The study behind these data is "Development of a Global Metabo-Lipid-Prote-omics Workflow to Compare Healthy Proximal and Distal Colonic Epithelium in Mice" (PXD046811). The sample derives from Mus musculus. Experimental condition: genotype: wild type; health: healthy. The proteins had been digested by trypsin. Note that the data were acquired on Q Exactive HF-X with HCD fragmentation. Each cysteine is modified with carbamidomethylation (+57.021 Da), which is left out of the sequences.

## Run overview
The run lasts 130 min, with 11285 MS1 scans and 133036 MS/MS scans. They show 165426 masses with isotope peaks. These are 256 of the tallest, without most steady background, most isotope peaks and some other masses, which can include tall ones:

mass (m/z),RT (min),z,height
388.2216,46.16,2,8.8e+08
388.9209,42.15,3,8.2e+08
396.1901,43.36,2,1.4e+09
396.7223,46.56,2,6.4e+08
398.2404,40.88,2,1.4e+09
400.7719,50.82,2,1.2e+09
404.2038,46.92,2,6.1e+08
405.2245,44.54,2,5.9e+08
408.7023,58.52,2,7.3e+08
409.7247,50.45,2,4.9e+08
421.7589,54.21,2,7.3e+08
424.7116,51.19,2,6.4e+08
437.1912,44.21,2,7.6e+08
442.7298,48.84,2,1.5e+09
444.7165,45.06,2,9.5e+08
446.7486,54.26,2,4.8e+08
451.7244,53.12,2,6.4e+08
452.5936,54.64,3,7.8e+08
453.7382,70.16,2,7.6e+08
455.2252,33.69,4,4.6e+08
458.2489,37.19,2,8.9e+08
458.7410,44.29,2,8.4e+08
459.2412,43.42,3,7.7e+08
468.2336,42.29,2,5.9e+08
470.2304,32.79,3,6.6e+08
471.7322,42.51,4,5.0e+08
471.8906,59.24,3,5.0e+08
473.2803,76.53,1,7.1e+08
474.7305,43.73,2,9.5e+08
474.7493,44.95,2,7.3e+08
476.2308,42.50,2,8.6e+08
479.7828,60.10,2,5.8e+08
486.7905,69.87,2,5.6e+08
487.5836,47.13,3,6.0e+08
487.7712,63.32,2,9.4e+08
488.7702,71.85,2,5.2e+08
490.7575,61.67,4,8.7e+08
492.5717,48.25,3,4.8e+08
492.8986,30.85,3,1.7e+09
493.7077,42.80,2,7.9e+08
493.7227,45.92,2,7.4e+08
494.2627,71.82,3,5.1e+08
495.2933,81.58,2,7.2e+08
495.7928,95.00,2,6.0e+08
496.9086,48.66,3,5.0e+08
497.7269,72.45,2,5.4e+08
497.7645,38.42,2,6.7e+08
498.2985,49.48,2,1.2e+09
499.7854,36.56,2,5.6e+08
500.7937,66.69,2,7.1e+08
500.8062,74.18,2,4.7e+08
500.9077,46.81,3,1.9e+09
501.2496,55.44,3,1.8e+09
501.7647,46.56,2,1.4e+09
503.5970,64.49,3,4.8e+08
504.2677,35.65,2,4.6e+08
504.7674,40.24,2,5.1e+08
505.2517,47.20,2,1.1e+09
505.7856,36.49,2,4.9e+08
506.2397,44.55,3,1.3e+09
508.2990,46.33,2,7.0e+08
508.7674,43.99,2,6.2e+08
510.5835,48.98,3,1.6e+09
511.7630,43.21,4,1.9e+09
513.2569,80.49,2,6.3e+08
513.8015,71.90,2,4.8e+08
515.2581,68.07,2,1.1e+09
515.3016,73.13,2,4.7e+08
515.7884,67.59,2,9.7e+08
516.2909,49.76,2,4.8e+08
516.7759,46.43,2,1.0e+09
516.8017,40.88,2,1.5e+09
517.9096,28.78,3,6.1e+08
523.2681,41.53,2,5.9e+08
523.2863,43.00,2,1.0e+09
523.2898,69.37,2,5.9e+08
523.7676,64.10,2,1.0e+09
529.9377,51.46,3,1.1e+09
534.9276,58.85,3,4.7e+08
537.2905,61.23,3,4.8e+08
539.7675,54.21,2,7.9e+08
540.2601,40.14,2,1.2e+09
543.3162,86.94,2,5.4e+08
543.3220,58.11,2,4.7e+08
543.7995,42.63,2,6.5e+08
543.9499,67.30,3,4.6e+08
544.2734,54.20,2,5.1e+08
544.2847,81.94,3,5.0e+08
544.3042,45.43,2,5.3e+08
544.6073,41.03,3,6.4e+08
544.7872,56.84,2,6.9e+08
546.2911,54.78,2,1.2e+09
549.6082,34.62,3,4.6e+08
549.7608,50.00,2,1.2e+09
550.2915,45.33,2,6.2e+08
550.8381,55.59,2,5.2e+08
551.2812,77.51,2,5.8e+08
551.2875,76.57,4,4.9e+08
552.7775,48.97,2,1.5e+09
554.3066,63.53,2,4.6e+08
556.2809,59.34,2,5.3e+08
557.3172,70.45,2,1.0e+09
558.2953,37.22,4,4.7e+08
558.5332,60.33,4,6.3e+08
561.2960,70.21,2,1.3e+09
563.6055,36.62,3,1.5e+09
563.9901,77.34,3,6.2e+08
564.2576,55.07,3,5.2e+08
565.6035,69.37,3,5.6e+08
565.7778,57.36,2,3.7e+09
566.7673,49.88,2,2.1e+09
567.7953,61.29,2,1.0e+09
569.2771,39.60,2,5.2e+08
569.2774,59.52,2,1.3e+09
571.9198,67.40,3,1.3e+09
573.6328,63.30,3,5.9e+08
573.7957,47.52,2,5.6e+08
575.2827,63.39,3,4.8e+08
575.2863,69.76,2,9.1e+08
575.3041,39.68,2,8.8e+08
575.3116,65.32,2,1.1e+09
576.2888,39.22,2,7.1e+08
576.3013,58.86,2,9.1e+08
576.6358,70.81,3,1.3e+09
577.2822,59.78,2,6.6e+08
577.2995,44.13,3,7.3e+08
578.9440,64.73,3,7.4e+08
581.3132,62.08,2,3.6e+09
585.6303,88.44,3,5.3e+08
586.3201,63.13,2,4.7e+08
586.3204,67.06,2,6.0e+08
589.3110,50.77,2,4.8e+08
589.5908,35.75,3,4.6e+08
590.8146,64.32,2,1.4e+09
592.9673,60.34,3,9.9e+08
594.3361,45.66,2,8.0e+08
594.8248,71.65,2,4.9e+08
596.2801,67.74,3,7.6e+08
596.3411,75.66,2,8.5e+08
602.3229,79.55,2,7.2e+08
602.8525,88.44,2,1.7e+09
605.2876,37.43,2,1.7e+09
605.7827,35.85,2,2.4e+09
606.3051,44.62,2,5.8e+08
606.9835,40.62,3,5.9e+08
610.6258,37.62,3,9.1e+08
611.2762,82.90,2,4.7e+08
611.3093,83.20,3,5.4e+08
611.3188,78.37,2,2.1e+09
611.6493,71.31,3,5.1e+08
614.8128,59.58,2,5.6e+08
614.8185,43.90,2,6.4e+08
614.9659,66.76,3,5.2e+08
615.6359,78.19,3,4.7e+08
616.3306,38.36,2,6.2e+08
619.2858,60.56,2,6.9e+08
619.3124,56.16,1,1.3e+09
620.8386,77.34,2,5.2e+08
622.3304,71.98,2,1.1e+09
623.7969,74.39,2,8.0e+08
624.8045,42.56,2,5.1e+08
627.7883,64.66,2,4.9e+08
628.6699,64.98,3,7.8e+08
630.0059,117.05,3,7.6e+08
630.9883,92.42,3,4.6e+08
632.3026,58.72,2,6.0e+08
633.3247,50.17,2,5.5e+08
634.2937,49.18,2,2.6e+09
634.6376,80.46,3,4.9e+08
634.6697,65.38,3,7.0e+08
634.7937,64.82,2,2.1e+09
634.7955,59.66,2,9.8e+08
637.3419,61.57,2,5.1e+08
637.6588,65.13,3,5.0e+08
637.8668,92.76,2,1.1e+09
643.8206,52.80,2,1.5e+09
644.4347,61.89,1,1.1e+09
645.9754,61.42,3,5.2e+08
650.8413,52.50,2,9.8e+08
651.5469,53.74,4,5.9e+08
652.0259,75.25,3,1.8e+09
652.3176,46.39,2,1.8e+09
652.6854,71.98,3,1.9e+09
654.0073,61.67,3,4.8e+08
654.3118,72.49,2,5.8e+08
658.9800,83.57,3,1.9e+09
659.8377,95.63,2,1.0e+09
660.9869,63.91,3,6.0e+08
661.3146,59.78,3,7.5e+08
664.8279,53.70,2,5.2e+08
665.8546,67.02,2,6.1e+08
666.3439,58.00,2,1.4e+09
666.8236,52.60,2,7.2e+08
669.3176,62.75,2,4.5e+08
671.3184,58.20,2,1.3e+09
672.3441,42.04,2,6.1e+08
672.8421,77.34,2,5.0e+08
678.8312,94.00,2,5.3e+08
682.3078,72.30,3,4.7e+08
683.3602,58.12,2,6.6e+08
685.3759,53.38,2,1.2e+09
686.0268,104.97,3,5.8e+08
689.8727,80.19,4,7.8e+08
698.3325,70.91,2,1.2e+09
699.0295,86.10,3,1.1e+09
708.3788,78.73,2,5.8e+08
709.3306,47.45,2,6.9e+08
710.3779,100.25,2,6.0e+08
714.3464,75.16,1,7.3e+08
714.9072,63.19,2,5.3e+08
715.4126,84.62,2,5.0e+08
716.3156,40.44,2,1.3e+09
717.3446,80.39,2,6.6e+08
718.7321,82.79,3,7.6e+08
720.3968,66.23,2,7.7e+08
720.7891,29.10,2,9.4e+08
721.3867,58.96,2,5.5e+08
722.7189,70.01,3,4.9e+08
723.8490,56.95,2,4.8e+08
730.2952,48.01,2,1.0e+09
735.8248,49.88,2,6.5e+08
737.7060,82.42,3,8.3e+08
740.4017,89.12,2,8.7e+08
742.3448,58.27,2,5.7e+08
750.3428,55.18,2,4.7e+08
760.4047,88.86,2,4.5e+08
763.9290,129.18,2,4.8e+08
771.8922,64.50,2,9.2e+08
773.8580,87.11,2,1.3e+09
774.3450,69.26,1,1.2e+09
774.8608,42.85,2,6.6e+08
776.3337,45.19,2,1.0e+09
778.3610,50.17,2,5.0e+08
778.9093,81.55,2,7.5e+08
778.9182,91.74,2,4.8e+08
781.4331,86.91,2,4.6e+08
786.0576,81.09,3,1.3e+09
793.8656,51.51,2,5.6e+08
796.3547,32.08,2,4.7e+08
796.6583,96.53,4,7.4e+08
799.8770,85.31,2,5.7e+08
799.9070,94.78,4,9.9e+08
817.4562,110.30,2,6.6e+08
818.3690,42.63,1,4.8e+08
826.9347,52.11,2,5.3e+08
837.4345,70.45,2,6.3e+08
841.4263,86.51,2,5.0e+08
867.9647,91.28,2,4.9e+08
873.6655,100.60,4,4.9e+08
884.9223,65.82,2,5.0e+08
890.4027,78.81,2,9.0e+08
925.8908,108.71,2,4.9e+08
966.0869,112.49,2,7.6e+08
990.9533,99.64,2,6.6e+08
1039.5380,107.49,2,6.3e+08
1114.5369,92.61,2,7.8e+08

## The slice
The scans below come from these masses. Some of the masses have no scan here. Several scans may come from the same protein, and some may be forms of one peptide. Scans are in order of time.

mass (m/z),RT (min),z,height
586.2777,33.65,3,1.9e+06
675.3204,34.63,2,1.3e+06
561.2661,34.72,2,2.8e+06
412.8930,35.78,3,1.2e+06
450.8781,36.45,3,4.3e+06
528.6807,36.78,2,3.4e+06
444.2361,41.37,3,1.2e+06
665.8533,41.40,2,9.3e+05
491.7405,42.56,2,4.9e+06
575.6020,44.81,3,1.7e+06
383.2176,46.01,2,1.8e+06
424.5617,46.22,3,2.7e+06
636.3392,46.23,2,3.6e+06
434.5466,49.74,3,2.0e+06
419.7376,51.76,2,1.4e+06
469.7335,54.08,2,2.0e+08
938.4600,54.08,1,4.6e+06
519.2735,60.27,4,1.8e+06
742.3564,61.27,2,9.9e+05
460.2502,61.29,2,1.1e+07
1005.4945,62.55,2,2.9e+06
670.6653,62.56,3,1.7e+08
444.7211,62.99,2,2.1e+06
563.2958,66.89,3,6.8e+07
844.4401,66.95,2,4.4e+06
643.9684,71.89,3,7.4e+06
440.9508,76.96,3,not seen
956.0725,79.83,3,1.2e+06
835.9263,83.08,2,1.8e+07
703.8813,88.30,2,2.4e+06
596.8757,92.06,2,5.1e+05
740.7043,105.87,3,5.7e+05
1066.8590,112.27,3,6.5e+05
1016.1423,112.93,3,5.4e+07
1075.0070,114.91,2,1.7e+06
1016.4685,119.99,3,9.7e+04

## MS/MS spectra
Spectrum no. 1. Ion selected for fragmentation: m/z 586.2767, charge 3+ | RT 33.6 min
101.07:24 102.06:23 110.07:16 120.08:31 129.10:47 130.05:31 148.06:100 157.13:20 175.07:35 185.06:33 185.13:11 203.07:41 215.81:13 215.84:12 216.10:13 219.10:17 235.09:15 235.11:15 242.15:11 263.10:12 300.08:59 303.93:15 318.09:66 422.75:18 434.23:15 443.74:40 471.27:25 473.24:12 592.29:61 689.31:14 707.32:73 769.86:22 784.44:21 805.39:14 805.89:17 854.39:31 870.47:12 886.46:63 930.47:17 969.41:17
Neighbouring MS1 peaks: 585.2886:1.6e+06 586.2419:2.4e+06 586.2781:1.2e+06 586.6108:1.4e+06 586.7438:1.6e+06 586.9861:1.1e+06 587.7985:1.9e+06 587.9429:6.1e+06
Ions assigned: immonium Q at 101.07 | immonium E at 102.06 | immonium H at 110.07 | y1-H2O at 130.05 | y1 at 148.06 | a2 at 157.13 | b2 at 185.13 | y2 at 219.10 | b13 2+ at 769.86 | b14 2+ at 805.39 | b14 2+ isotope at 805.89
Proposed sequence: ALQHSYLHKEESDAE
Reliability: tentative
Other possibilities: none
Protein: Cyclin-dependent kinase 4 (Cdk4, P30285), if the peptide is right

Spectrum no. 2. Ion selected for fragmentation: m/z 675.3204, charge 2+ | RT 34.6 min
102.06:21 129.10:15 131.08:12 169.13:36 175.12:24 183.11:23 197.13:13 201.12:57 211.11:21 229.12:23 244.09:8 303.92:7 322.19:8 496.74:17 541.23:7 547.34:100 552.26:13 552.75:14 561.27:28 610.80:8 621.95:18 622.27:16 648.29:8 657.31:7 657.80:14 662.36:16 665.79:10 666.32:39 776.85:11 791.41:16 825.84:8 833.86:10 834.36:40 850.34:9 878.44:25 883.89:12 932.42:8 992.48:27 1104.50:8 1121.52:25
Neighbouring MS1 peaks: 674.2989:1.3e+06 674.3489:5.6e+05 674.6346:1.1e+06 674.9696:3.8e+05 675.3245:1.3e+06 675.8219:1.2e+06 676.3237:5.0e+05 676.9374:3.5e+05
Ions assigned: a1 at 102.06 | y1 at 175.12 | a2 at 201.12 | b2-H2O at 211.11 | b2 at 229.12 | EN internal at 244.09 | y2 at 322.19 | y8 2+ at 496.74 | b5-H2O at 541.23 | y4 at 547.34 | y9-H2O 2+ at 552.26 | y9-NH3 2+ at 552.75 | y9 2+ at 561.27 | y10 2+ at 610.80 | y5 at 662.36 | p-H2O 2+ at 666.32 | y6 at 791.41 | y7 at 878.44 | y8 at 992.48 | y9-NH3 at 1104.50 | y9 at 1121.52
Proposed sequence: EVENSEDPKFR
Reliability: confident
Other possibilities: none
Protein: Vinculin (Vcl, Q64727)

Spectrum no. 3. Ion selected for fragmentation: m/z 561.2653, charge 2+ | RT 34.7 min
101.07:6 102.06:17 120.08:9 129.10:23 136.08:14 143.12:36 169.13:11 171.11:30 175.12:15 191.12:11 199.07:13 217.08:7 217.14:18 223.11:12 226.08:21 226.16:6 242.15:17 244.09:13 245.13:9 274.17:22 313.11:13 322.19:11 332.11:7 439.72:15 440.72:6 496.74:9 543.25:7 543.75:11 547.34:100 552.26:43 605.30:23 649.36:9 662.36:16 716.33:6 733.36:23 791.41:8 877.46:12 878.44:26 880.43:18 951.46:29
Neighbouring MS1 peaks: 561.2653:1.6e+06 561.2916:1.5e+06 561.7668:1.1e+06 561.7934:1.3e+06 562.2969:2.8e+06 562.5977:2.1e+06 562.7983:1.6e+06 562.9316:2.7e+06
Against scan 2, the neutral mass is about 228.11 Da lighter. Shared peaks include scan 2's y1, y2, y4, y5, y6, y7 and y8 2+.
Ions assigned: a1 at 102.06 | immonium F at 120.08 | y1 at 175.12 | SE-H2O internal at 199.07 | SE internal at 217.08 | b2-H2O at 226.08 | PK internal at 226.16 | b2 at 244.09 | y4 2+ at 274.17 | b3-H2O at 313.11 | y2 at 322.19 | SED internal at 332.11 | y7 2+ at 439.72 | y8 2+ at 496.74 | y4 at 547.34 | p-H2O 2+ at 552.26 | y5 at 662.36 | y6 at 791.41 | y7 at 878.44
Proposed sequence: ENSEDPKFR
Reliability: confident
Other possibilities: none
Protein: Vinculin (Vcl, Q64727)

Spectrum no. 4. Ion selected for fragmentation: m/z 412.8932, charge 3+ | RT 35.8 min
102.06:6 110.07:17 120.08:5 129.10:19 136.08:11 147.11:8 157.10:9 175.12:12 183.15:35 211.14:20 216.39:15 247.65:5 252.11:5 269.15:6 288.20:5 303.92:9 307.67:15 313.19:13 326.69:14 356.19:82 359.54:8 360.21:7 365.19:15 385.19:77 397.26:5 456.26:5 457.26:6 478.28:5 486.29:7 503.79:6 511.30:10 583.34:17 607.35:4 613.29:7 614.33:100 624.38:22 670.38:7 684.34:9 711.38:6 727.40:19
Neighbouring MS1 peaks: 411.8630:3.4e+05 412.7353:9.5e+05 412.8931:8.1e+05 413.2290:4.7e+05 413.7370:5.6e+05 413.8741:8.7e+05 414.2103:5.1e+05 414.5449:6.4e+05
Ions assigned: immonium H at 110.07 | y1-H2O at 129.10 | y1 at 147.11 | LNH internal at 365.19 | b3 at 385.19 | y3 at 397.26 | LNHL internal at 478.28 | y4 at 511.30 | y5-NH3 at 607.35 | b5 at 613.29 | y5 at 624.38
Proposed sequence: NRNPMLNHLK
Reliability: confident
Other possibilities: none
Protein: Collagen alpha-5(VI) chain (Col6a5, A6H584) (or a close relative)
Looks chimeric with: VGSPPLEK/2 at m/z 413.74, with b2 at 157.10 | y4 at 486.29 | y5 at 583.34 | y6 at 670.38 | y7 at 727.40

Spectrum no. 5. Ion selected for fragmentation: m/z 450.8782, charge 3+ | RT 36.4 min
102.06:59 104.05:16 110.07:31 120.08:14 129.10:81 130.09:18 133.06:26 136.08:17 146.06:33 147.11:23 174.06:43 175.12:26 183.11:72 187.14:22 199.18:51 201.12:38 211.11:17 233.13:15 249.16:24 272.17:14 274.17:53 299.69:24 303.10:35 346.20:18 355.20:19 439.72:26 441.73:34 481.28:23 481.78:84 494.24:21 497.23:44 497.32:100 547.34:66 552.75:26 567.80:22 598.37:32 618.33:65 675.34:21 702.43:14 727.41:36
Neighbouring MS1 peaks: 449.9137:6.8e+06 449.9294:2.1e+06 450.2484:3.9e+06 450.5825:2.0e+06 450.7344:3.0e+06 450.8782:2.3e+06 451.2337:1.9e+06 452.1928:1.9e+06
Against scan 2, this peptide measures about 0.99 Da heavier. The peaks in common include that scan's y1 and y4. Moved by the same mass, divided by the ion's charge: scan 2's y8 2+ to 497.23.
Ions assigned: a1 at 102.06 | immonium F at 120.08 | y1 at 175.12 | a2 at 201.12 | b2-H2O at 211.11 | y4 2+ at 274.17 | y7 2+ at 439.72 | y8 2+ at 497.23 | y4 at 547.34 | y9-H2O 2+ at 552.75
Proposed sequence: EVEN(deam)SEDPKFR
Reliability: leaning
Other possibilities: none
Protein: Vinculin (Vcl, Q64727), if the peptide is right

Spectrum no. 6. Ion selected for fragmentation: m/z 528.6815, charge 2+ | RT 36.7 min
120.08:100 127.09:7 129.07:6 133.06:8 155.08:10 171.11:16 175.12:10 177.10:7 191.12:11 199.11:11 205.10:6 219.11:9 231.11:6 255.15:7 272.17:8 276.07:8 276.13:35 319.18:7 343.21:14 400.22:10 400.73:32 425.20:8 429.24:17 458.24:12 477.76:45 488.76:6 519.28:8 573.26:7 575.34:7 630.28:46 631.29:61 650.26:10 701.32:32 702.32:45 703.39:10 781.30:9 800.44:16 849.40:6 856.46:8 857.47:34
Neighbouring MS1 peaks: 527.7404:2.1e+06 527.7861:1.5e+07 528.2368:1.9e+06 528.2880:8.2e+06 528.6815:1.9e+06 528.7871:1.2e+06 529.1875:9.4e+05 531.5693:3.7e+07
Ions assigned: y1 at 175.12 | b2 at 276.07 | y6 at 650.26 | y7 at 781.30
Proposed sequence: DCMGDMDGR
Reliability: fairly confident
Other possibilities: none
Protein: ADP-ribosylhydrolase ARH1 (Adprh, P54923)

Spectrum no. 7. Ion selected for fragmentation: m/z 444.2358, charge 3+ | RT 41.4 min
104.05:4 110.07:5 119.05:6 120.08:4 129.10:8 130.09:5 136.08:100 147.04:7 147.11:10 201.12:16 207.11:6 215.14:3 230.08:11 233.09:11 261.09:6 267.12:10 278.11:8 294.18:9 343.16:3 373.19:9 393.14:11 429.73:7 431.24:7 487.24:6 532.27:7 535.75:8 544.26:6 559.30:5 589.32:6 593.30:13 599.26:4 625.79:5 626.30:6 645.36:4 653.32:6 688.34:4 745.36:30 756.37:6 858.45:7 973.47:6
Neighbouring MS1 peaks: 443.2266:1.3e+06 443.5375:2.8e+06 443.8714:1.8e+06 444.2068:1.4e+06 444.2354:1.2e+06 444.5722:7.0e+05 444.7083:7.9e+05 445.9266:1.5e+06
Ions assigned: y1-H2O at 129.10 | y1-NH3 at 130.09 | y1 at 147.11 | y5 at 589.32
Proposed sequence: NSKNQGIEEALK
Reliability: tentative
Other possibilities: none
Protein: Vinculin (Vcl, Q64727), if the peptide is right

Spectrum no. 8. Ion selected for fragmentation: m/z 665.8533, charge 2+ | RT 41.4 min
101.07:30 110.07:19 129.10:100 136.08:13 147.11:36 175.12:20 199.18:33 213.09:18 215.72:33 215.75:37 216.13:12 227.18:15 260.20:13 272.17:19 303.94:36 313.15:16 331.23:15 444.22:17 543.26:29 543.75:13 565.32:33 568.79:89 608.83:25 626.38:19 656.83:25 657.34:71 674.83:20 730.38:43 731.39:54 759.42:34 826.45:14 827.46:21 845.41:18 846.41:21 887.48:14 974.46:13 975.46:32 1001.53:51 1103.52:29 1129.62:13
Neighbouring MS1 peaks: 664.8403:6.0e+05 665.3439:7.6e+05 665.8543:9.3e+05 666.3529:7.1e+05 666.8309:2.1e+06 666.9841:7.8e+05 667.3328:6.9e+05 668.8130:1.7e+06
Ions assigned: immonium Q at 101.07 | y1-H2O at 129.10 | y1 at 147.11 | y2 at 260.20 | b3-NH3 at 313.15 | y3 at 331.23 | b4 at 444.22 | y10 2+ at 565.32 | y11 2+ at 608.83 | p-NH3 2+ at 657.34 | y7 at 759.42 | y8 at 887.48 | y9 at 1001.53 | y10 at 1129.62
Proposed sequence: NSKNQGIEEALK
Reliability: confident
Other possibilities: none
Protein: Vinculin (Vcl, Q64727)

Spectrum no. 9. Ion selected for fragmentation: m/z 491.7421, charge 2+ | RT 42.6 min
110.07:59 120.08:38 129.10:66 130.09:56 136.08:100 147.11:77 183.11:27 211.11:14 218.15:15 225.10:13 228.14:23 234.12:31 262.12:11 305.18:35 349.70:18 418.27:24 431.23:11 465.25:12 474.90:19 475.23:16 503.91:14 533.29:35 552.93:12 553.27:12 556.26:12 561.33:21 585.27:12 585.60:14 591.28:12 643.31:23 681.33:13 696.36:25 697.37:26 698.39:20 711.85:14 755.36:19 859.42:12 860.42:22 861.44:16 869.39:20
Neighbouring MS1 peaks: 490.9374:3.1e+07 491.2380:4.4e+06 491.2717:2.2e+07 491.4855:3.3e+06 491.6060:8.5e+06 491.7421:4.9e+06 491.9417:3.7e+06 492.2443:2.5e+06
Ions assigned: immonium Y at 136.08 | y6 at 681.33 | y8 at 869.39
Proposed sequence: IGMAQYGSR
Reliability: fairly confident
Other possibilities: none
Protein: Collagen alpha-5(VI) chain (Col6a5, A6H584)

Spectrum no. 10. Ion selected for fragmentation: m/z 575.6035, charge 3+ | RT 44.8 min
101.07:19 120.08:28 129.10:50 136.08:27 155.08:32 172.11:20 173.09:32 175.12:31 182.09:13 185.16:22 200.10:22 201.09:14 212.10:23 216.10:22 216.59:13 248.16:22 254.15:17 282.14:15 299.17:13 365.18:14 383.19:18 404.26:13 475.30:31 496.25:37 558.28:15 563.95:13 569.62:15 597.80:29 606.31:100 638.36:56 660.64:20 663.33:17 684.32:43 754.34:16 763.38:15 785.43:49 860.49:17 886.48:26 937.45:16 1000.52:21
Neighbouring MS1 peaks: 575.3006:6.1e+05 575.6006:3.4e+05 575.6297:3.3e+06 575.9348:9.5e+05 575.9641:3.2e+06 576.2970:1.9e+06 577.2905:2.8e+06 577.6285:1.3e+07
Ions assigned: immonium Q at 101.07 | y1-H2O at 129.10 | a2 at 173.09 | b2 at 201.09 | y2 at 248.16 | y13-NH3 2+ at 754.34
Proposed sequence: AEQMELDKTGCVDTK
Reliability: tentative
Other possibilities: none
Protein: Collagen alpha-5(VI) chain (Col6a5, A6H584), if the peptide is right

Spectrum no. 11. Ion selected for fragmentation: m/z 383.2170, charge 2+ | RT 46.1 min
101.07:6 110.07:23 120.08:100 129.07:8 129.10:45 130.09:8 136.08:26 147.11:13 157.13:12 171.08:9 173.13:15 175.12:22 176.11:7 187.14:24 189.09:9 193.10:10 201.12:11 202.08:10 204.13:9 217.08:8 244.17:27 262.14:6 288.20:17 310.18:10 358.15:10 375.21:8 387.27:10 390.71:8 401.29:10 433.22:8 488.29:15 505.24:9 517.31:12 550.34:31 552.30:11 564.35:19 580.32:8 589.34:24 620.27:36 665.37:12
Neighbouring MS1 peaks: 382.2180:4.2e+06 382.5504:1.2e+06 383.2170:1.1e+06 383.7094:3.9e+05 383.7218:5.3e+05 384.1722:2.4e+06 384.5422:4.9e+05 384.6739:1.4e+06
Ions assigned: immonium F at 120.08 | y1 at 175.12 | y5 at 517.31
Proposed sequence: TFTAAVR
Reliability: tentative
Other possibilities: TVYGAVR [doubtful]
Another sequence also explains some of the peaks.
Protein: Protein LMBR1L (Lmbr1l, Q9D1E5), if the peptide is right

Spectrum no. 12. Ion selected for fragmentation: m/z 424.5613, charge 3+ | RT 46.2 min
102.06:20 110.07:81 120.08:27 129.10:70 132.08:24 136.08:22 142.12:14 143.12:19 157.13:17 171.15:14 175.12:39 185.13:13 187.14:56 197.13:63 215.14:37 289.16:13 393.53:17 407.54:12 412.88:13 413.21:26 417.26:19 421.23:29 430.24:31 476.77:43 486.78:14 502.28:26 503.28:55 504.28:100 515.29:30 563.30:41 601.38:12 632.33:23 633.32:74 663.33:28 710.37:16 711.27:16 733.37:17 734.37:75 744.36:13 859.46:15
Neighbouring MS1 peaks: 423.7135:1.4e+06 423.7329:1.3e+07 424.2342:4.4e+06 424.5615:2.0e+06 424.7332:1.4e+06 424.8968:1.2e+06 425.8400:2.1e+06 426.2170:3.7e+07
Ions assigned: immonium E at 102.06 | y1 at 175.12 | y2 at 289.16 | b4 at 413.21 | y3 at 417.26 | y7-H2O 2+ at 421.23 | y7 2+ at 430.24 | y8 2+ at 486.78 | y9 2+ at 515.29 | y5 at 601.38 | y7 at 859.46
Proposed sequence: NQGIEEALKNR
Reliability: confident
Other possibilities: none
Protein: Vinculin (Vcl, Q64727)

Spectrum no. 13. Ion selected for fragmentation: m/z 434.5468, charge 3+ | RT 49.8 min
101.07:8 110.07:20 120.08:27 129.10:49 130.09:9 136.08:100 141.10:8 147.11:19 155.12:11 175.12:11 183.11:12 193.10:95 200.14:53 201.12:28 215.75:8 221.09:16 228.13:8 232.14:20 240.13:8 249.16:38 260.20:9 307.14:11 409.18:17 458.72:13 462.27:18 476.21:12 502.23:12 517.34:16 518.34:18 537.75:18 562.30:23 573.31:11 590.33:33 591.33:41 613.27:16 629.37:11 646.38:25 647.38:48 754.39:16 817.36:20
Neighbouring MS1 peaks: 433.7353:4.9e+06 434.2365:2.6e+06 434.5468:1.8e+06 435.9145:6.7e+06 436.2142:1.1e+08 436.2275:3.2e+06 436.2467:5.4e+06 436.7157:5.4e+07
Ions assigned: immonium H at 110.07 | immonium F at 120.08 | y1 at 175.12 | a2 at 200.14 | b2 at 228.13 | y2 at 232.14 | y5 2+ at 307.14 | y7 2+ at 409.18 | y8 2+ at 458.72 | y4 at 476.21 | y9 2+ at 502.23 | y10 2+ at 537.75 | y5 at 613.27 | y7 at 817.36
Proposed sequence: NIASVGFHEDGR
Reliability: confident
Other possibilities: none
Protein: Target of rapamycin complex subunit LST8 (Mlst8, Q9DCJ1)

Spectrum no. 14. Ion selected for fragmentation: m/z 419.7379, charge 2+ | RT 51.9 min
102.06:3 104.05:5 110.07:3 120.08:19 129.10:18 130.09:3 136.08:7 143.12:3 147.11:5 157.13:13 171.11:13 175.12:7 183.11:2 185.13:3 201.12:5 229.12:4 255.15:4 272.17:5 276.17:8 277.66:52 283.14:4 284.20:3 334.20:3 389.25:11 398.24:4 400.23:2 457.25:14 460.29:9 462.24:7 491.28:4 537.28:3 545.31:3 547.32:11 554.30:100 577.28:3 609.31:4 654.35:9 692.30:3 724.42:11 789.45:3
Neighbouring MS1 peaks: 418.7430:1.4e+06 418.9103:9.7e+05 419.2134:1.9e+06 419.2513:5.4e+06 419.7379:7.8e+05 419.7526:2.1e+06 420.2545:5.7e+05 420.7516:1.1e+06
Ions assigned: y1-H2O at 129.10 | y1-NH3 at 130.09 | immonium Y at 136.08 | y1 at 147.11 | a2 at 157.13 | b2 at 185.13 | y5 at 491.28 | y6 at 654.35
Proposed sequence: ALYSLGSK
Reliability: fairly confident
Other possibilities: none
Protein: ADP-ribosylhydrolase ARH1 (Adprh, P54923)
Looks chimeric with: LGLPGQPR/2 at m/z 419.25, with b2 at 171.11 | y1 at 175.12 | y2 at 272.17 | b3 at 284.20 | y3 at 400.23 | y4 at 457.25 | y5 at 554.30

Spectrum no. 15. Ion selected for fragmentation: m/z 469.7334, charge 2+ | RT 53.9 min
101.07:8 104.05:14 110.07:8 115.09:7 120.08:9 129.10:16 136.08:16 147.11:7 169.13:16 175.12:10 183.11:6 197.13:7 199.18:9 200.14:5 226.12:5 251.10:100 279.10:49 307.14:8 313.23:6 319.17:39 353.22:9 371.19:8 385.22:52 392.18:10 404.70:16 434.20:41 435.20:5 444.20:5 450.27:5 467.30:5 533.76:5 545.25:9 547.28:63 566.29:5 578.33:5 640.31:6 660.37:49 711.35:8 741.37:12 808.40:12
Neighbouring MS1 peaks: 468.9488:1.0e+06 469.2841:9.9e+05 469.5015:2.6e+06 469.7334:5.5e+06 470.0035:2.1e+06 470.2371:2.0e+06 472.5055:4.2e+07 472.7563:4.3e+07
Ions assigned: immonium Y at 136.08 | y1 at 175.12 | a2 at 251.10 | b2 at 279.10 | y3 at 319.17 | b3 at 392.18 | y4 at 434.20 | y5 at 547.28 | y6 at 660.37
Proposed sequence: DYLIDGSR
Reliability: confident
Other possibilities: none
Protein: Vinculin (Vcl, Q64727)

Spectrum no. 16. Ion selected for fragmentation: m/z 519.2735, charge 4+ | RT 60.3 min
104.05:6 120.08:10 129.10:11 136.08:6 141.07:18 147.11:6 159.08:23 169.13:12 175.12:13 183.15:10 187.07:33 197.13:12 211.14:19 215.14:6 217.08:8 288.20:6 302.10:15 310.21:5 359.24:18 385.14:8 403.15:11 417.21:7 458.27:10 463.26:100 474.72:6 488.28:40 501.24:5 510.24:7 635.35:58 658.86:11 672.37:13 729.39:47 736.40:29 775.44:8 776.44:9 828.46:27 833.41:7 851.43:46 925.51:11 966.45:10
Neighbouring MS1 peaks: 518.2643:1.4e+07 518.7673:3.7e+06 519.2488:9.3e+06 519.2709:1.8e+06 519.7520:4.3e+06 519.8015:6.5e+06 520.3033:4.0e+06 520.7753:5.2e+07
Ions assigned: immonium F at 120.08 | a2 at 129.10 | immonium Y at 136.08 | y1 at 175.12 | y4 at 458.27 | y14-H2O 2+ at 851.43
Proposed sequence: VGVVQYSHKNEVEFPVSR
Reliability: tentative
Other possibilities: none
Protein: Collagen alpha-5(VI) chain (Col6a5, A6H584), if the peptide is right
Looks chimeric with: ADDTFEALR/2 at m/z 519.25, with b2 at 187.07 | y2 at 288.20 | b3 at 302.10 | y3 at 359.24 | b4 at 403.15 | y4 at 488.28 | y5 at 635.35 | y6 at 736.40 | y8 at 966.45

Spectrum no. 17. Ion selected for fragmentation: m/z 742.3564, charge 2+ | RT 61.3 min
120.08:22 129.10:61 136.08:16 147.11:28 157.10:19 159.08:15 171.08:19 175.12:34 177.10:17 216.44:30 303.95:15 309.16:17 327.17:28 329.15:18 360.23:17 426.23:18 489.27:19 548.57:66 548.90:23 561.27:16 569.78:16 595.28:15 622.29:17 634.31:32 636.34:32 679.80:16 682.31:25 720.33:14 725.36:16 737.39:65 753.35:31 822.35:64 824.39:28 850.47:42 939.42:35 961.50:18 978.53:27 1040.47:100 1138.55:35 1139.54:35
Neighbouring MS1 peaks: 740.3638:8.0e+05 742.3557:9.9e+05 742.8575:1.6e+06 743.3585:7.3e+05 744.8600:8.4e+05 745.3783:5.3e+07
Ions assigned: immonium F at 120.08 | a2 at 129.10 | b2 at 157.10 | AS internal at 159.08 | y1 at 175.12 | b4-H2O at 327.17 | b5-H2O at 426.23 | y11-H2O 2+ at 561.27 | y5 at 595.28 | y6 at 682.31 | y7 at 753.35 | y8 at 824.39 | y9 at 939.42 | y10 at 1040.47 | y11 at 1139.54
Proposed sequence: GVSTVTDAASGTFDR
Reliability: confident
Other possibilities: none
Protein: BCAS3 microtubule associated cell migration factor (Bcas3, Q8CCN5)

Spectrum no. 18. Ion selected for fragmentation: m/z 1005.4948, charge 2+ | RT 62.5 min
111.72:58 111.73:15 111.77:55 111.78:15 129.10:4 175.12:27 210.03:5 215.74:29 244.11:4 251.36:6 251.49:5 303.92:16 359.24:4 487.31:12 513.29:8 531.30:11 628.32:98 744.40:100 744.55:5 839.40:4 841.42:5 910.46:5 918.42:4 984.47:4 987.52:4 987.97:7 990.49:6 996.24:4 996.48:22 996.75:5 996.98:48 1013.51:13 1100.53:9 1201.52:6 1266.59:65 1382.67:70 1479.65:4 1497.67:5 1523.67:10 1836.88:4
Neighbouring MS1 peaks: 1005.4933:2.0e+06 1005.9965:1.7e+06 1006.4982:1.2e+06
Ions assigned: y1 at 175.12 | b2 at 244.11 | y3 at 359.24 | b4 at 513.29 | b5 at 628.32 | y7 at 744.40 | y8-H2O at 841.42 | b8 at 910.46 | p-NH3 2+ at 996.98 | y10 at 1013.51 | y11 at 1100.53 | b12 at 1266.59 | y14 at 1382.67 | b15 at 1523.67
Proposed sequence: GWLRDPNASPGDAGEQAIR
Reliability: confident
Other possibilities: none
Protein: Vinculin (Vcl, Q64727)

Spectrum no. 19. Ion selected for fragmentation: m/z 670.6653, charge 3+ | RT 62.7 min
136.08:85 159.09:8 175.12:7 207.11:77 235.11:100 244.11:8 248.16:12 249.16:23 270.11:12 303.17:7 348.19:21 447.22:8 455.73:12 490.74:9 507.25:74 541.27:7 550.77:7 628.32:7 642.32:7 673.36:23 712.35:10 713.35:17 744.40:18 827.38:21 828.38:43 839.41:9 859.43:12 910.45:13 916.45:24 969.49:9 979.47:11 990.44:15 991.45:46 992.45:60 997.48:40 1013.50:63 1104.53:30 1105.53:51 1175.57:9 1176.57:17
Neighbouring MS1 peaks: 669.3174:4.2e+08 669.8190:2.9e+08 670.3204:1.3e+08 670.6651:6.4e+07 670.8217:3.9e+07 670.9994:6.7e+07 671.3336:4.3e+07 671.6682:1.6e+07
The same neutral mass as scan 18, in a different charge state and at about the same time. Recurring here: scan 18's b2, b5, b8, y1, y7 and y10.
Ions assigned: immonium W at 159.09 | y1 at 175.12 | b2 at 244.11 | PGD internal at 270.11 | b8-NH3 2+ at 447.22 | b8 2+ at 455.73 | b9-NH3 2+ at 490.74 | y10 2+ at 507.25 | y11 2+ at 550.77 | b5 at 628.32 | y6 at 673.36 | y7 at 744.40 | b7 at 839.41 | y8 at 859.43 | b8 at 910.45 | y9 at 916.45 | a9 at 969.49 | b9-H2O at 979.47 | b9 at 997.48 | y10 at 1013.50
Proposed sequence: GWLRDPNASPGDAGEQAIR
Reliability: confident
Other possibilities: none
Protein: Vinculin (Vcl, Q64727)
Looks chimeric with: YALYDATYETK/2 at m/z 669.32, with b2 at 235.11 | y2 at 248.16 | b3 at 348.19 | y6 at 712.35 | y7 at 827.38 | y8 at 990.44

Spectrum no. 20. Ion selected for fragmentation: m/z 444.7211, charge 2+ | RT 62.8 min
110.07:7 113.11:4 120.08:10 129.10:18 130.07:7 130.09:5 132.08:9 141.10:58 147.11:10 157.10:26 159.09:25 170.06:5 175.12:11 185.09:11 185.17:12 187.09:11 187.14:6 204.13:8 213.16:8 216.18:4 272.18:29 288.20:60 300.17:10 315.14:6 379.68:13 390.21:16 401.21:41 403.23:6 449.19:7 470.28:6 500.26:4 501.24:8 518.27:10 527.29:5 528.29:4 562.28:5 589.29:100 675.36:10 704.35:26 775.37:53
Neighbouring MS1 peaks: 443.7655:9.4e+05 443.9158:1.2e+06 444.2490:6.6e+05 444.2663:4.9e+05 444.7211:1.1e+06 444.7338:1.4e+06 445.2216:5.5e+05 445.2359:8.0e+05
Ions assigned: y1-H2O at 129.10 | y1-NH3 at 130.09 | y1 at 147.11 | a2 at 157.10 | immonium W at 159.09 | b2 at 185.09 | y2 at 204.13 | y3 at 390.21 | y6 2+ at 401.21 | y4-NH3 at 501.24 | y4 at 518.27 | y5 at 704.35
Proposed sequence: SPWQWGK
Reliability: confident
Other possibilities: none
Protein: ADP-ribosylhydrolase ARH1 (Adprh, P54923)

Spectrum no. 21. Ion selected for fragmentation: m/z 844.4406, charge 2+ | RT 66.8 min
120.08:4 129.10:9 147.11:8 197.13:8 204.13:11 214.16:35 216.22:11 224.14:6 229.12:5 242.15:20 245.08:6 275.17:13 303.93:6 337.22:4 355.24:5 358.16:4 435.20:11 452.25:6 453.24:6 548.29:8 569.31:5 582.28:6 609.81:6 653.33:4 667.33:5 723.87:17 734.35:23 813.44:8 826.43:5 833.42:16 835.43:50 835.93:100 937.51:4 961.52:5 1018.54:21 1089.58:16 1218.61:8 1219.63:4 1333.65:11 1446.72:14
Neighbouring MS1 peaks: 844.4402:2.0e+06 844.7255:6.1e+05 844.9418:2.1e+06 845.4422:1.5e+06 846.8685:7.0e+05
Ions assigned: y1-H2O at 129.10 | y1 at 147.11 | y2 at 204.13 | a2 at 214.16 | b2-H2O at 224.14 | LD internal at 229.12 | b2 at 242.15 | DE internal at 245.08 | y3 at 275.17 | b3-H2O at 337.22 | b3 at 355.24 | LDE internal at 358.16 | y4 at 435.20 | b4-H2O at 452.25 | b4-NH3 at 453.24 | y5 at 548.29 | b5-NH3 at 582.28 | y12 2+ at 609.81 | y13 2+ at 667.33 | y14 2+ at 723.87 | y7 at 734.35 | y8 at 833.42 | p-H2O 2+ at 835.43 | p-NH3 2+ at 835.93 | b9-NH3 at 937.51 | y9 at 961.52 | y10 at 1018.54 | y11 at 1089.58 | y12 at 1218.61 | y13 at 1333.65 | y14 at 1446.72
Proposed sequence: QILDEAGKVGELCAGK
Reliability: confident
Other possibilities: none
Protein: Vinculin (Vcl, Q64727)

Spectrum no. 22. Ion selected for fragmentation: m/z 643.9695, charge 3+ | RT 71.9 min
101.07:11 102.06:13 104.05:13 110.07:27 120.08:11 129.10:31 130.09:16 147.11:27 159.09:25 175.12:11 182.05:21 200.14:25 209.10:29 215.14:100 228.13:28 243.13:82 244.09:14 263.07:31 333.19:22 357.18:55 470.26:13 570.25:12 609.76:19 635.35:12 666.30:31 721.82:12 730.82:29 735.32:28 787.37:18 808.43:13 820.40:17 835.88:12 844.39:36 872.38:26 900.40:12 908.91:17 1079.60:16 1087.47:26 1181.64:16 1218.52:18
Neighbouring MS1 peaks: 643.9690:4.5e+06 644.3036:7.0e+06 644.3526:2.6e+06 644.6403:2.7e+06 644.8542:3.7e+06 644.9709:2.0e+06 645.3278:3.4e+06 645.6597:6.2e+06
Ions assigned: immonium Q at 101.07 | immonium E at 102.06 | immonium M at 104.05 | immonium H at 110.07 | y1-H2O at 129.10 | y1-NH3 at 130.09 | y1 at 147.11 | immonium W at 159.09 | NL-CO internal at 200.14 | a2 at 215.14 | NL internal at 228.13 | b2 at 243.13 | EN internal at 244.09 | y2 at 333.19 | b3 at 357.18 | b4 at 470.26 | y10 2+ at 609.76 | y11 2+ at 666.30 | y12-H2O 2+ at 721.82 | y12 2+ at 730.82 | y6 at 735.32 | y13 2+ at 787.37 | y14-NH3 2+ at 835.88 | y14 2+ at 844.39 | y7 at 872.38 | y15-NH3 2+ at 900.40 | y15 2+ at 908.91 | y9 at 1087.47 | y10 at 1218.52
Proposed sequence: IENLELMSQHGCNAWK
Reliability: confident
Other possibilities: none
Protein: Pre-mRNA-splicing factor SPF27 (Bcas2, Q9D287)

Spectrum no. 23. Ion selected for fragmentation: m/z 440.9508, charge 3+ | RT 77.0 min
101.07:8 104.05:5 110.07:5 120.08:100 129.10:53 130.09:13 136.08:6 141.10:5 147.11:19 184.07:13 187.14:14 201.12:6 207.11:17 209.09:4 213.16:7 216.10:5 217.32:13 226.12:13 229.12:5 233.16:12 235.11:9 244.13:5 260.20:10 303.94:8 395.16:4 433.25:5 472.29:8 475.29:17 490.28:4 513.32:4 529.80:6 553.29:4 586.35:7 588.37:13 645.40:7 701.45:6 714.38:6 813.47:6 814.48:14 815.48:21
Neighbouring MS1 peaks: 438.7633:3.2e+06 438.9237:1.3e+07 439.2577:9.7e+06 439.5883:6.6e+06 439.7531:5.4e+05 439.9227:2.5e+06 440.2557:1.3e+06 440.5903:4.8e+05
Ions assigned: immonium Q at 101.07 | immonium H at 110.07 | y1-H2O at 129.10 | y1-NH3 at 130.09 | y1 at 147.11 | y2 at 260.20 | y4 at 475.29 | y5 at 588.37 | y6 at 701.45
Proposed sequence: KHLLQLLSQIK
Reliability: confident
Other possibilities: none
Protein: Collagen alpha-5(VI) chain (Col6a5, A6H584)

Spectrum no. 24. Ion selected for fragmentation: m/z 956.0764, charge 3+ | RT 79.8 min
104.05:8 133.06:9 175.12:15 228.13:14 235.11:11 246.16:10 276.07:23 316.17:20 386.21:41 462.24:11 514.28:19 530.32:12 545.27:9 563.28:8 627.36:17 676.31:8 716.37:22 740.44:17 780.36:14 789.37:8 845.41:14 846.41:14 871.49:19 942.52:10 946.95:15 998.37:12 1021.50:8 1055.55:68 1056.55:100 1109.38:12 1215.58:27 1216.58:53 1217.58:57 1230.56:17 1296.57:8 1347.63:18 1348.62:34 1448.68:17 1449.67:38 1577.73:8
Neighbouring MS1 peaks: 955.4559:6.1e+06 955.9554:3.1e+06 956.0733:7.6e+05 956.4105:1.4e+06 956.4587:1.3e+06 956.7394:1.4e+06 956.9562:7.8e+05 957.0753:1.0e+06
Ions assigned: immonium M at 104.05 | y1 at 175.12 | b2 at 276.07 | y3 at 386.21 | y4 at 514.28 | y5 at 627.36 | y6 at 740.44 | y7 at 871.49 | y8 at 942.52 | b19 2+ at 998.37 | y19 2+ at 1021.50 | y9 at 1056.55 | b10 at 1109.38 | y23 2+ at 1230.56
Proposed sequence: DCMGDMDGRAPGGACMQNAMLLQPNR
Reliability: fairly confident
Other possibilities: none
Protein: ADP-ribosylhydrolase ARH1 (Adprh, P54923)
Looks chimeric with: FSVQTMCPIEGEGNIAR/2 at m/z 954.95, with b2 at 235.11 | y2 at 246.16 | b4 at 462.24 | b5 at 563.28 | y7 at 716.37 | y8 at 845.41 | y10 at 1055.55 | y11 at 1215.58

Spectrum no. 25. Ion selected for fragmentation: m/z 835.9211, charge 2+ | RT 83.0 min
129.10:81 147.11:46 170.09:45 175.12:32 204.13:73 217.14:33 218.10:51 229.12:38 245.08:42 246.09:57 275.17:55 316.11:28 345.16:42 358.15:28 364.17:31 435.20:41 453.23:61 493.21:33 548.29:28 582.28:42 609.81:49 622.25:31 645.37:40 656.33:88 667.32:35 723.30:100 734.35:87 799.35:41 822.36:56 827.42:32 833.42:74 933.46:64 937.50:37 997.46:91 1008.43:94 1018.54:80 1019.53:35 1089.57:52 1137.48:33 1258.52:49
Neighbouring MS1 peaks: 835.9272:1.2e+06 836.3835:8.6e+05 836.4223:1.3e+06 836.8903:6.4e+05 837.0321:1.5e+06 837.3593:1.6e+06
Relative to scan 21, the neutral mass is about 17.04 Da lighter. Recurring here: that scan's y4, y5, y7, y8, y10, y11, y12 2+ and y13 2+.
Ions assigned: y1-H2O at 129.10 | y1 at 147.11 | y2 at 204.13 | y3 at 275.17 | DEA internal at 316.11 | y4 at 435.20 | b4 at 453.23 | y5 at 548.29 | b5 at 582.28 | y12 2+ at 609.81 | y13 2+ at 667.32 | y7 at 734.35 | y8 at 833.42 | b9 at 937.50 | y10 at 1018.54 | y11 at 1089.57
Proposed sequence: (pyro)-QILDEAGKVGELCAGK
Reliability: fairly confident
Other possibilities: none
Protein: Vinculin (Vcl, Q64727)
Looks chimeric with: NMVDPKDIDDDLEGEVTEECGK/3 at m/z 836.70, with b2 at 246.09 | b3 at 345.16 | y3 at 364.17 | y4 at 493.21 | y6 at 723.30 | y7 at 822.36 | y9 at 1008.43 | y10 at 1137.48 | b11 at 1258.52

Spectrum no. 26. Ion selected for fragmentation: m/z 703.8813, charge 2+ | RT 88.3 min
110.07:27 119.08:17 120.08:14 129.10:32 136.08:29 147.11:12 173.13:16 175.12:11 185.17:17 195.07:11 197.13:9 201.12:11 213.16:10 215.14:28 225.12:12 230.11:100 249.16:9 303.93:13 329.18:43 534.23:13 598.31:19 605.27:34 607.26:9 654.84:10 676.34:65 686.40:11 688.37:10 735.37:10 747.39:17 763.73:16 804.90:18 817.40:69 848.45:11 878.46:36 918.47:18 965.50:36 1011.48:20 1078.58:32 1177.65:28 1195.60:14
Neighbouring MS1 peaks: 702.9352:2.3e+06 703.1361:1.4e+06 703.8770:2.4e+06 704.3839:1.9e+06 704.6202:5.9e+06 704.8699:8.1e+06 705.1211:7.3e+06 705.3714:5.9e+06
Ions assigned: immonium F at 120.08 | y1-H2O at 129.10 | y1 at 147.11 | y2-NH3 at 201.12 | b2 at 230.11 | b3 at 329.18 | y8 at 878.46 | y9 at 965.50 | y10 at 1078.58 | y11 at 1177.65
Proposed sequence: TQVLSPDSLFTAK
Reliability: fairly confident
Other possibilities: none
Protein: Afadin (Afdn, Q9QZQ1)
Looks chimeric with: ELGLNPEKVNIDGGAIALGHPLGASGCR/4 at m/z 704.62, with y1 at 175.12 | y6 at 607.26 | y8 at 817.40 | y10 at 1011.48 | y12 at 1195.60

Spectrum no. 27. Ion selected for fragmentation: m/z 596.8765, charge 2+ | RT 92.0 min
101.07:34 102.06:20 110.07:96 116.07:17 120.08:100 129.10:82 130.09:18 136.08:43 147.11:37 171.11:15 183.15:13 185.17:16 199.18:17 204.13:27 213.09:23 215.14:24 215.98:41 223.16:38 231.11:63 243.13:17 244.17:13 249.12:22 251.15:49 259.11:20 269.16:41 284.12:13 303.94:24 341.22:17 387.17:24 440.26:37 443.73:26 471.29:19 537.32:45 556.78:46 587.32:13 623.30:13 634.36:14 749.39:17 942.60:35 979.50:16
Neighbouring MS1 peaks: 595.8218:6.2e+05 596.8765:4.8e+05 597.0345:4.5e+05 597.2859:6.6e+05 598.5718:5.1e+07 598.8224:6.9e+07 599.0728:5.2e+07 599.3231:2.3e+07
Ions assigned: immonium Q at 101.07 | immonium H at 110.07 | y1-H2O at 129.10 | y1-NH3 at 130.09 | y1 at 147.11 | a2 at 223.16 | b2 at 251.15 | y8 at 942.60
Proposed sequence: HLLQLLSQIK
Reliability: tentative
Other possibilities: none
Protein: Collagen alpha-5(VI) chain (Col6a5, A6H584), if the peptide is right

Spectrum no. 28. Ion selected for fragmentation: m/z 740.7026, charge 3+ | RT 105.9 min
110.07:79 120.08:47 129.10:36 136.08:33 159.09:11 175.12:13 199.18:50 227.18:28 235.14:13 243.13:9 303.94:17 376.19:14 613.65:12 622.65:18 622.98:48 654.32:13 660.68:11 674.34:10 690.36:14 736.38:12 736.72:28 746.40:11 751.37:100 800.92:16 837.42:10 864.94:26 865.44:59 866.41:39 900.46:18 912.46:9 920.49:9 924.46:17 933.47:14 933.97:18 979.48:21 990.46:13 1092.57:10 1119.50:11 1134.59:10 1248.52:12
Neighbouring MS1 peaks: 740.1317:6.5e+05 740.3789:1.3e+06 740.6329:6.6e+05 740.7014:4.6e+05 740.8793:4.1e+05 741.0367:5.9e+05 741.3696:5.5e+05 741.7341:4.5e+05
Ions assigned: immonium H at 110.07 | immonium F at 120.08 | y1-H2O at 129.10 | immonium Y at 136.08 | a2 at 199.18 | b2 at 227.18 | y5 at 674.34 | b6 at 746.40 | y14 2+ at 866.41 | y8 at 990.46 | y9 at 1119.50 | y10 at 1248.52
Proposed sequence: LLYVQELLEEGQMDQFHK
Reliability: fairly confident
Other possibilities: none
Protein: Actin-related protein 5 (Actr5, Q80US4)

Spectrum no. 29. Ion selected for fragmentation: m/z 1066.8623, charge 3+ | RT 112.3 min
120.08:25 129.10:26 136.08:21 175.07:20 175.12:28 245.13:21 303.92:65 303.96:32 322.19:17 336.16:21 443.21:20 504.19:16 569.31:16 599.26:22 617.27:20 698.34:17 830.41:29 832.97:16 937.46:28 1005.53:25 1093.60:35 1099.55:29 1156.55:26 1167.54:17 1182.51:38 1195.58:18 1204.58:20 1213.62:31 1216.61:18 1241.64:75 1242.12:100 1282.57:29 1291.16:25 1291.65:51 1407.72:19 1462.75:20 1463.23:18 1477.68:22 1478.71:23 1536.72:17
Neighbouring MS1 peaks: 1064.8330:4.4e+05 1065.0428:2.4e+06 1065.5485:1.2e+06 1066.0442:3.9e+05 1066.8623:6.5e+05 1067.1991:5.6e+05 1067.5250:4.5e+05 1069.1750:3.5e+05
Ions assigned: immonium F at 120.08 | immonium Y at 136.08 | b2 at 175.07 | y1 at 175.12 | y2 at 322.19 | b5 at 504.19 | b6-H2O at 599.26 | b6 at 617.27 | b7-H2O at 698.34 | y19 2+ at 1099.55 | y21-H2O 2+ at 1204.58 | y21 2+ at 1213.62 | y22 2+ at 1242.12 | y11 at 1282.57 | y23 2+ at 1291.65 | y26 2+ at 1463.23 | y13 at 1478.71
Proposed sequence: SSVDDLVGIDYSLLKDPVVSN(deam)GNLDMEFR
Reliability: tentative
Other possibilities: SSVDDLVGIDYSLLKDPVVSNGNLDMEFR at M+1 [doubtful]; SSVDDLVGIDYSLLKDPVVSNGN(deam)LDMEFR [doubtful]
Deamidation and a 13C precursor both add about 1 Da.
Protein: Phospholipid transfer protein (Pltp, P55065)

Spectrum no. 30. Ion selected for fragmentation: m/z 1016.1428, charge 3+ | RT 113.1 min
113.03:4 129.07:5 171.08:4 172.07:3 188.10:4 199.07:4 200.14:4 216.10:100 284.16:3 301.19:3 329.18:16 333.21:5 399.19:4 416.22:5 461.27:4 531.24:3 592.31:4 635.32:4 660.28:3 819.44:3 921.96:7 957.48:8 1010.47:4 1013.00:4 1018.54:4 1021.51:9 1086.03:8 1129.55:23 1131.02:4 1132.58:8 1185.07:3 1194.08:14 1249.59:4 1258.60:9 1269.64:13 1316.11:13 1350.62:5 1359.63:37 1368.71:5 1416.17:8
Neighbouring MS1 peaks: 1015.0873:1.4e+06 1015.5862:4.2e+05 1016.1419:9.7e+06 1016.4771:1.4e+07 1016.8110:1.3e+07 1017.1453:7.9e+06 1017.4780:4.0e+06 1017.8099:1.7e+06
Ions assigned: a2 at 188.10 | b2-NH3 at 199.07 | b2 at 216.10 | a3 at 301.19 | b3 at 329.18 | y3 at 333.21 | b4-NH3 at 399.19 | b4 at 416.22 | y4 at 461.27 | b5 at 531.24 | y5 at 592.31 | y11 2+ at 635.32 | b6 at 660.28 | y7 at 819.44 | y16 2+ at 921.96 | y17 2+ at 957.48 | p-NH3 3+ at 1010.47 | y18-NH3 2+ at 1013.00 | y9 at 1018.54 | y18 2+ at 1021.51 | y19 2+ at 1086.03 | y20 2+ at 1129.55 | y10 at 1132.58 | y21-H2O 2+ at 1185.07 | y21 2+ at 1194.08 | y22-H2O 2+ at 1249.59 | y22 2+ at 1258.60 | y11 at 1269.64 | y23 2+ at 1316.11 | y24-H2O 2+ at 1350.62 | y24 2+ at 1359.63 | y12 at 1368.71 | y25 2+ at 1416.17
Proposed sequence: TNISDEESEQATEMLVHNAQNLMQSVK
Reliability: confident
Other possibilities: none
Protein: Vinculin (Vcl, Q64727)

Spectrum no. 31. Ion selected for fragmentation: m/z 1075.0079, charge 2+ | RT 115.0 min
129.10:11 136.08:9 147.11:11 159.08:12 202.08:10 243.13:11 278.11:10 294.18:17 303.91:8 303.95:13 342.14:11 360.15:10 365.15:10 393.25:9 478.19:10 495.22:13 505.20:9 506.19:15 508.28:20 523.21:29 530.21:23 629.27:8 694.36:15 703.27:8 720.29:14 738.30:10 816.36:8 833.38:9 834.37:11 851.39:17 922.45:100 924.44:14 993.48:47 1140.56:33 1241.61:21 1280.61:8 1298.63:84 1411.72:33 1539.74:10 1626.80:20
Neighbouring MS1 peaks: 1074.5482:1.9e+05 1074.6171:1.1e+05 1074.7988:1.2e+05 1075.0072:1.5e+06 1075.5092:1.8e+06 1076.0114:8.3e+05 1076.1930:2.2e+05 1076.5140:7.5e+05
Ions assigned: y1-H2O at 129.10 | immonium Y at 136.08 | y1 at 147.11 | b2 at 159.08 | SN internal at 202.08 | NY internal at 278.11 | y2 at 294.18 | b4-H2O at 342.14 | b4 at 360.15 | SNY internal at 365.15 | y3 at 393.25 | a5 at 495.22 | b5-H2O at 505.20 | b5-NH3 at 506.19 | y4 at 508.28 | b5 at 523.21 | PMWD internal at 530.21 | PMWDV internal at 629.27 | y5 at 694.36 | b7-H2O at 720.29 | b7 at 738.30 | b8-H2O at 833.38 | b8-NH3 at 834.37 | b8 at 851.39 | y7 at 922.45 | y8 at 993.48 | y9 at 1140.56 | y10 at 1241.61 | y11-H2O at 1280.61 | y11 at 1298.63 | y12 at 1411.72 | y13 at 1539.74 | y14 at 1626.80
Proposed sequence: SASNYSQLGTFAPMWDVFK
Reliability: confident
Other possibilities: none
Protein: F-BAR domain only protein 2 (Fcho2, Q3UQN2)

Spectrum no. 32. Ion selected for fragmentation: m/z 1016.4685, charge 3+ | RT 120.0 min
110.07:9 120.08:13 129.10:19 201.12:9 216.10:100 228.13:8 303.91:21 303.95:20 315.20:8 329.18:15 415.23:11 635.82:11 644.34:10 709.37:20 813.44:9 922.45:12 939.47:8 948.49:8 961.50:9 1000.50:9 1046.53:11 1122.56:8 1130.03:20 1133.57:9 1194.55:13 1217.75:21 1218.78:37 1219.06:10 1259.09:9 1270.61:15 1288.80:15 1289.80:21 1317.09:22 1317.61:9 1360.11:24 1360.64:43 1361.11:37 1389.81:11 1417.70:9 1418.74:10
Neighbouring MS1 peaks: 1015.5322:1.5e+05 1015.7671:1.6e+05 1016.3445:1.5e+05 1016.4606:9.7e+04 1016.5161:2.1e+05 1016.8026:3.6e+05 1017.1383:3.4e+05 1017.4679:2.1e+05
Compared with scan 30, this peptide measures about 0.98 Da heavier. Recurring here: that scan's b2 and b3. Moved by the same mass, divided by the ion's charge: scan 30's y10 to 1133.57, y11 to 1270.61, y11 2+ to 635.82, y16 2+ to 922.45, y20 2+ to 1130.03.
Ions assigned: immonium H at 110.07 | y1-H2O at 129.10 | b2 at 216.10 | y3-H2O at 315.20 | b3 at 329.18 | y11 2+ at 635.82 | y16 2+ at 922.45 | y8 at 948.49 | y20 2+ at 1130.03 | y10 at 1133.57 | y21 2+ at 1194.55 | y22 2+ at 1259.09 | y11 at 1270.61 | y24 2+ at 1360.11
Proposed sequence: TNISDEESEQATEMLVHNAQN(deam)LMQSVK
Reliability: leaning
Other possibilities: TNISDEESEQATEMLVHNAQ(deam)NLMQSVK [doubtful]; TNISDEESEQATEMLVHNAQNLMQ(deam)SVK [doubtful]
Too few site-determining ions to place the modification firmly.
Protein: Vinculin (Vcl, Q64727)

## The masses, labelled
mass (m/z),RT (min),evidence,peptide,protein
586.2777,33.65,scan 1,ALQHSYLHKEESDAE (uncertain),"Cdk4, if the peptide is right"
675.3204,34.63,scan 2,EVENSEDPKFR,Vcl
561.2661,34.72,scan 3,ENSEDPKFR,Vcl
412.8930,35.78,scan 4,NRNPMLNHLK,Col6a5 (or a close relative)
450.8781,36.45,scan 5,EVEN(deam)SEDPKFR (uncertain),"Vcl, if the peptide is right"
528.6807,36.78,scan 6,DCMGDMDGR,Adprh
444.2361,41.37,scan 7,NSKNQGIEEALK (uncertain),"Vcl, if the peptide is right"
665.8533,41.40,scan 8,NSKNQGIEEALK,Vcl
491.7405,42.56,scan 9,IGMAQYGSR,Col6a5
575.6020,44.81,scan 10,AEQMELDKTGCVDTK (uncertain),"Col6a5, if the peptide is right"
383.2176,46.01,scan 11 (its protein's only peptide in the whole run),TFTAAVR (only a guess),"Lmbr1l, if the peptide is right (rests on one peptide)"
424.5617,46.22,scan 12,NQGIEEALKNR,Vcl
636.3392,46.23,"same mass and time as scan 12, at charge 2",NQGIEEALKNR,Vcl
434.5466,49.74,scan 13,NIASVGFHEDGR,Mlst8
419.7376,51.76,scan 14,ALYSLGSK,Adprh
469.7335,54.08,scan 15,DYLIDGSR,Vcl
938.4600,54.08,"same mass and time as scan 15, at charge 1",DYLIDGSR,Vcl
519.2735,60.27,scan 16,VGVVQYSHKNEVEFPVSR (uncertain),"Col6a5, if the peptide is right"
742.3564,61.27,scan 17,GVSTVTDAASGTFDR,Bcas3
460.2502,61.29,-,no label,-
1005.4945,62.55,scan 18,GWLRDPNASPGDAGEQAIR,Vcl
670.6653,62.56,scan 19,GWLRDPNASPGDAGEQAIR,Vcl
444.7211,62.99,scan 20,SPWQWGK,Adprh
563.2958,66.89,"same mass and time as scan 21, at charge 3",QILDEAGKVGELCAGK,Vcl
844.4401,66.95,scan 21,QILDEAGKVGELCAGK,Vcl
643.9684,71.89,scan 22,IENLELMSQHGCNAWK,Bcas2
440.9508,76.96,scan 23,KHLLQLLSQIK,Col6a5
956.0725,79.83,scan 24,DCMGDMDGRAPGGACMQNAMLLQPNR,Adprh
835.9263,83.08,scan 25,(pyro)-QILDEAGKVGELCAGK,Vcl
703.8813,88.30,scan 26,TQVLSPDSLFTAK,Afdn
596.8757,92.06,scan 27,HLLQLLSQIK (uncertain),"Col6a5, if the peptide is right"
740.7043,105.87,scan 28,LLYVQELLEEGQMDQFHK,Actr5
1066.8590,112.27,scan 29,SSVDDLVGIDYSLLKDPVVSN(deam)GNLDMEFR (uncertain),Pltp
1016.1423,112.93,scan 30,TNISDEESEQATEMLVHNAQNLMQSVK,Vcl
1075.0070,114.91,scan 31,SASNYSQLGTFAPMWDVFK,Fcho2
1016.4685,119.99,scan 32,TNISDEESEQATEMLVHNAQN(deam)LMQSVK (site uncertain),Vcl

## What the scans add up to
- Scans 2, 3, 8, 12, 15, 18, 19, 21, 25, 30 and 32: 8 peptides of Vinculin (Vcl, Q64727). These scans cover residues 106-113, 217-230, 282-316, 770-780 and 1009-1035 of its 1066 residues. Scans 5 and 7 may belong here too.
- Scans 4, 9 and 23: 3 peptides of Collagen alpha-5(VI) chain (Col6a5, A6H584). These scans cover residues 89-98, 1076-1084 and 1855-1865 of its 2640 residues. 1 of the peptides could also come from a close relative. Scans 10, 16 and 27 may belong here too.
- Scans 6, 14, 20 and 24: 4 peptides of ADP-ribosylhydrolase ARH1 (Adprh, P54923). These scans cover residues 94-119, 192-198 and 348-355 of its 362 residues.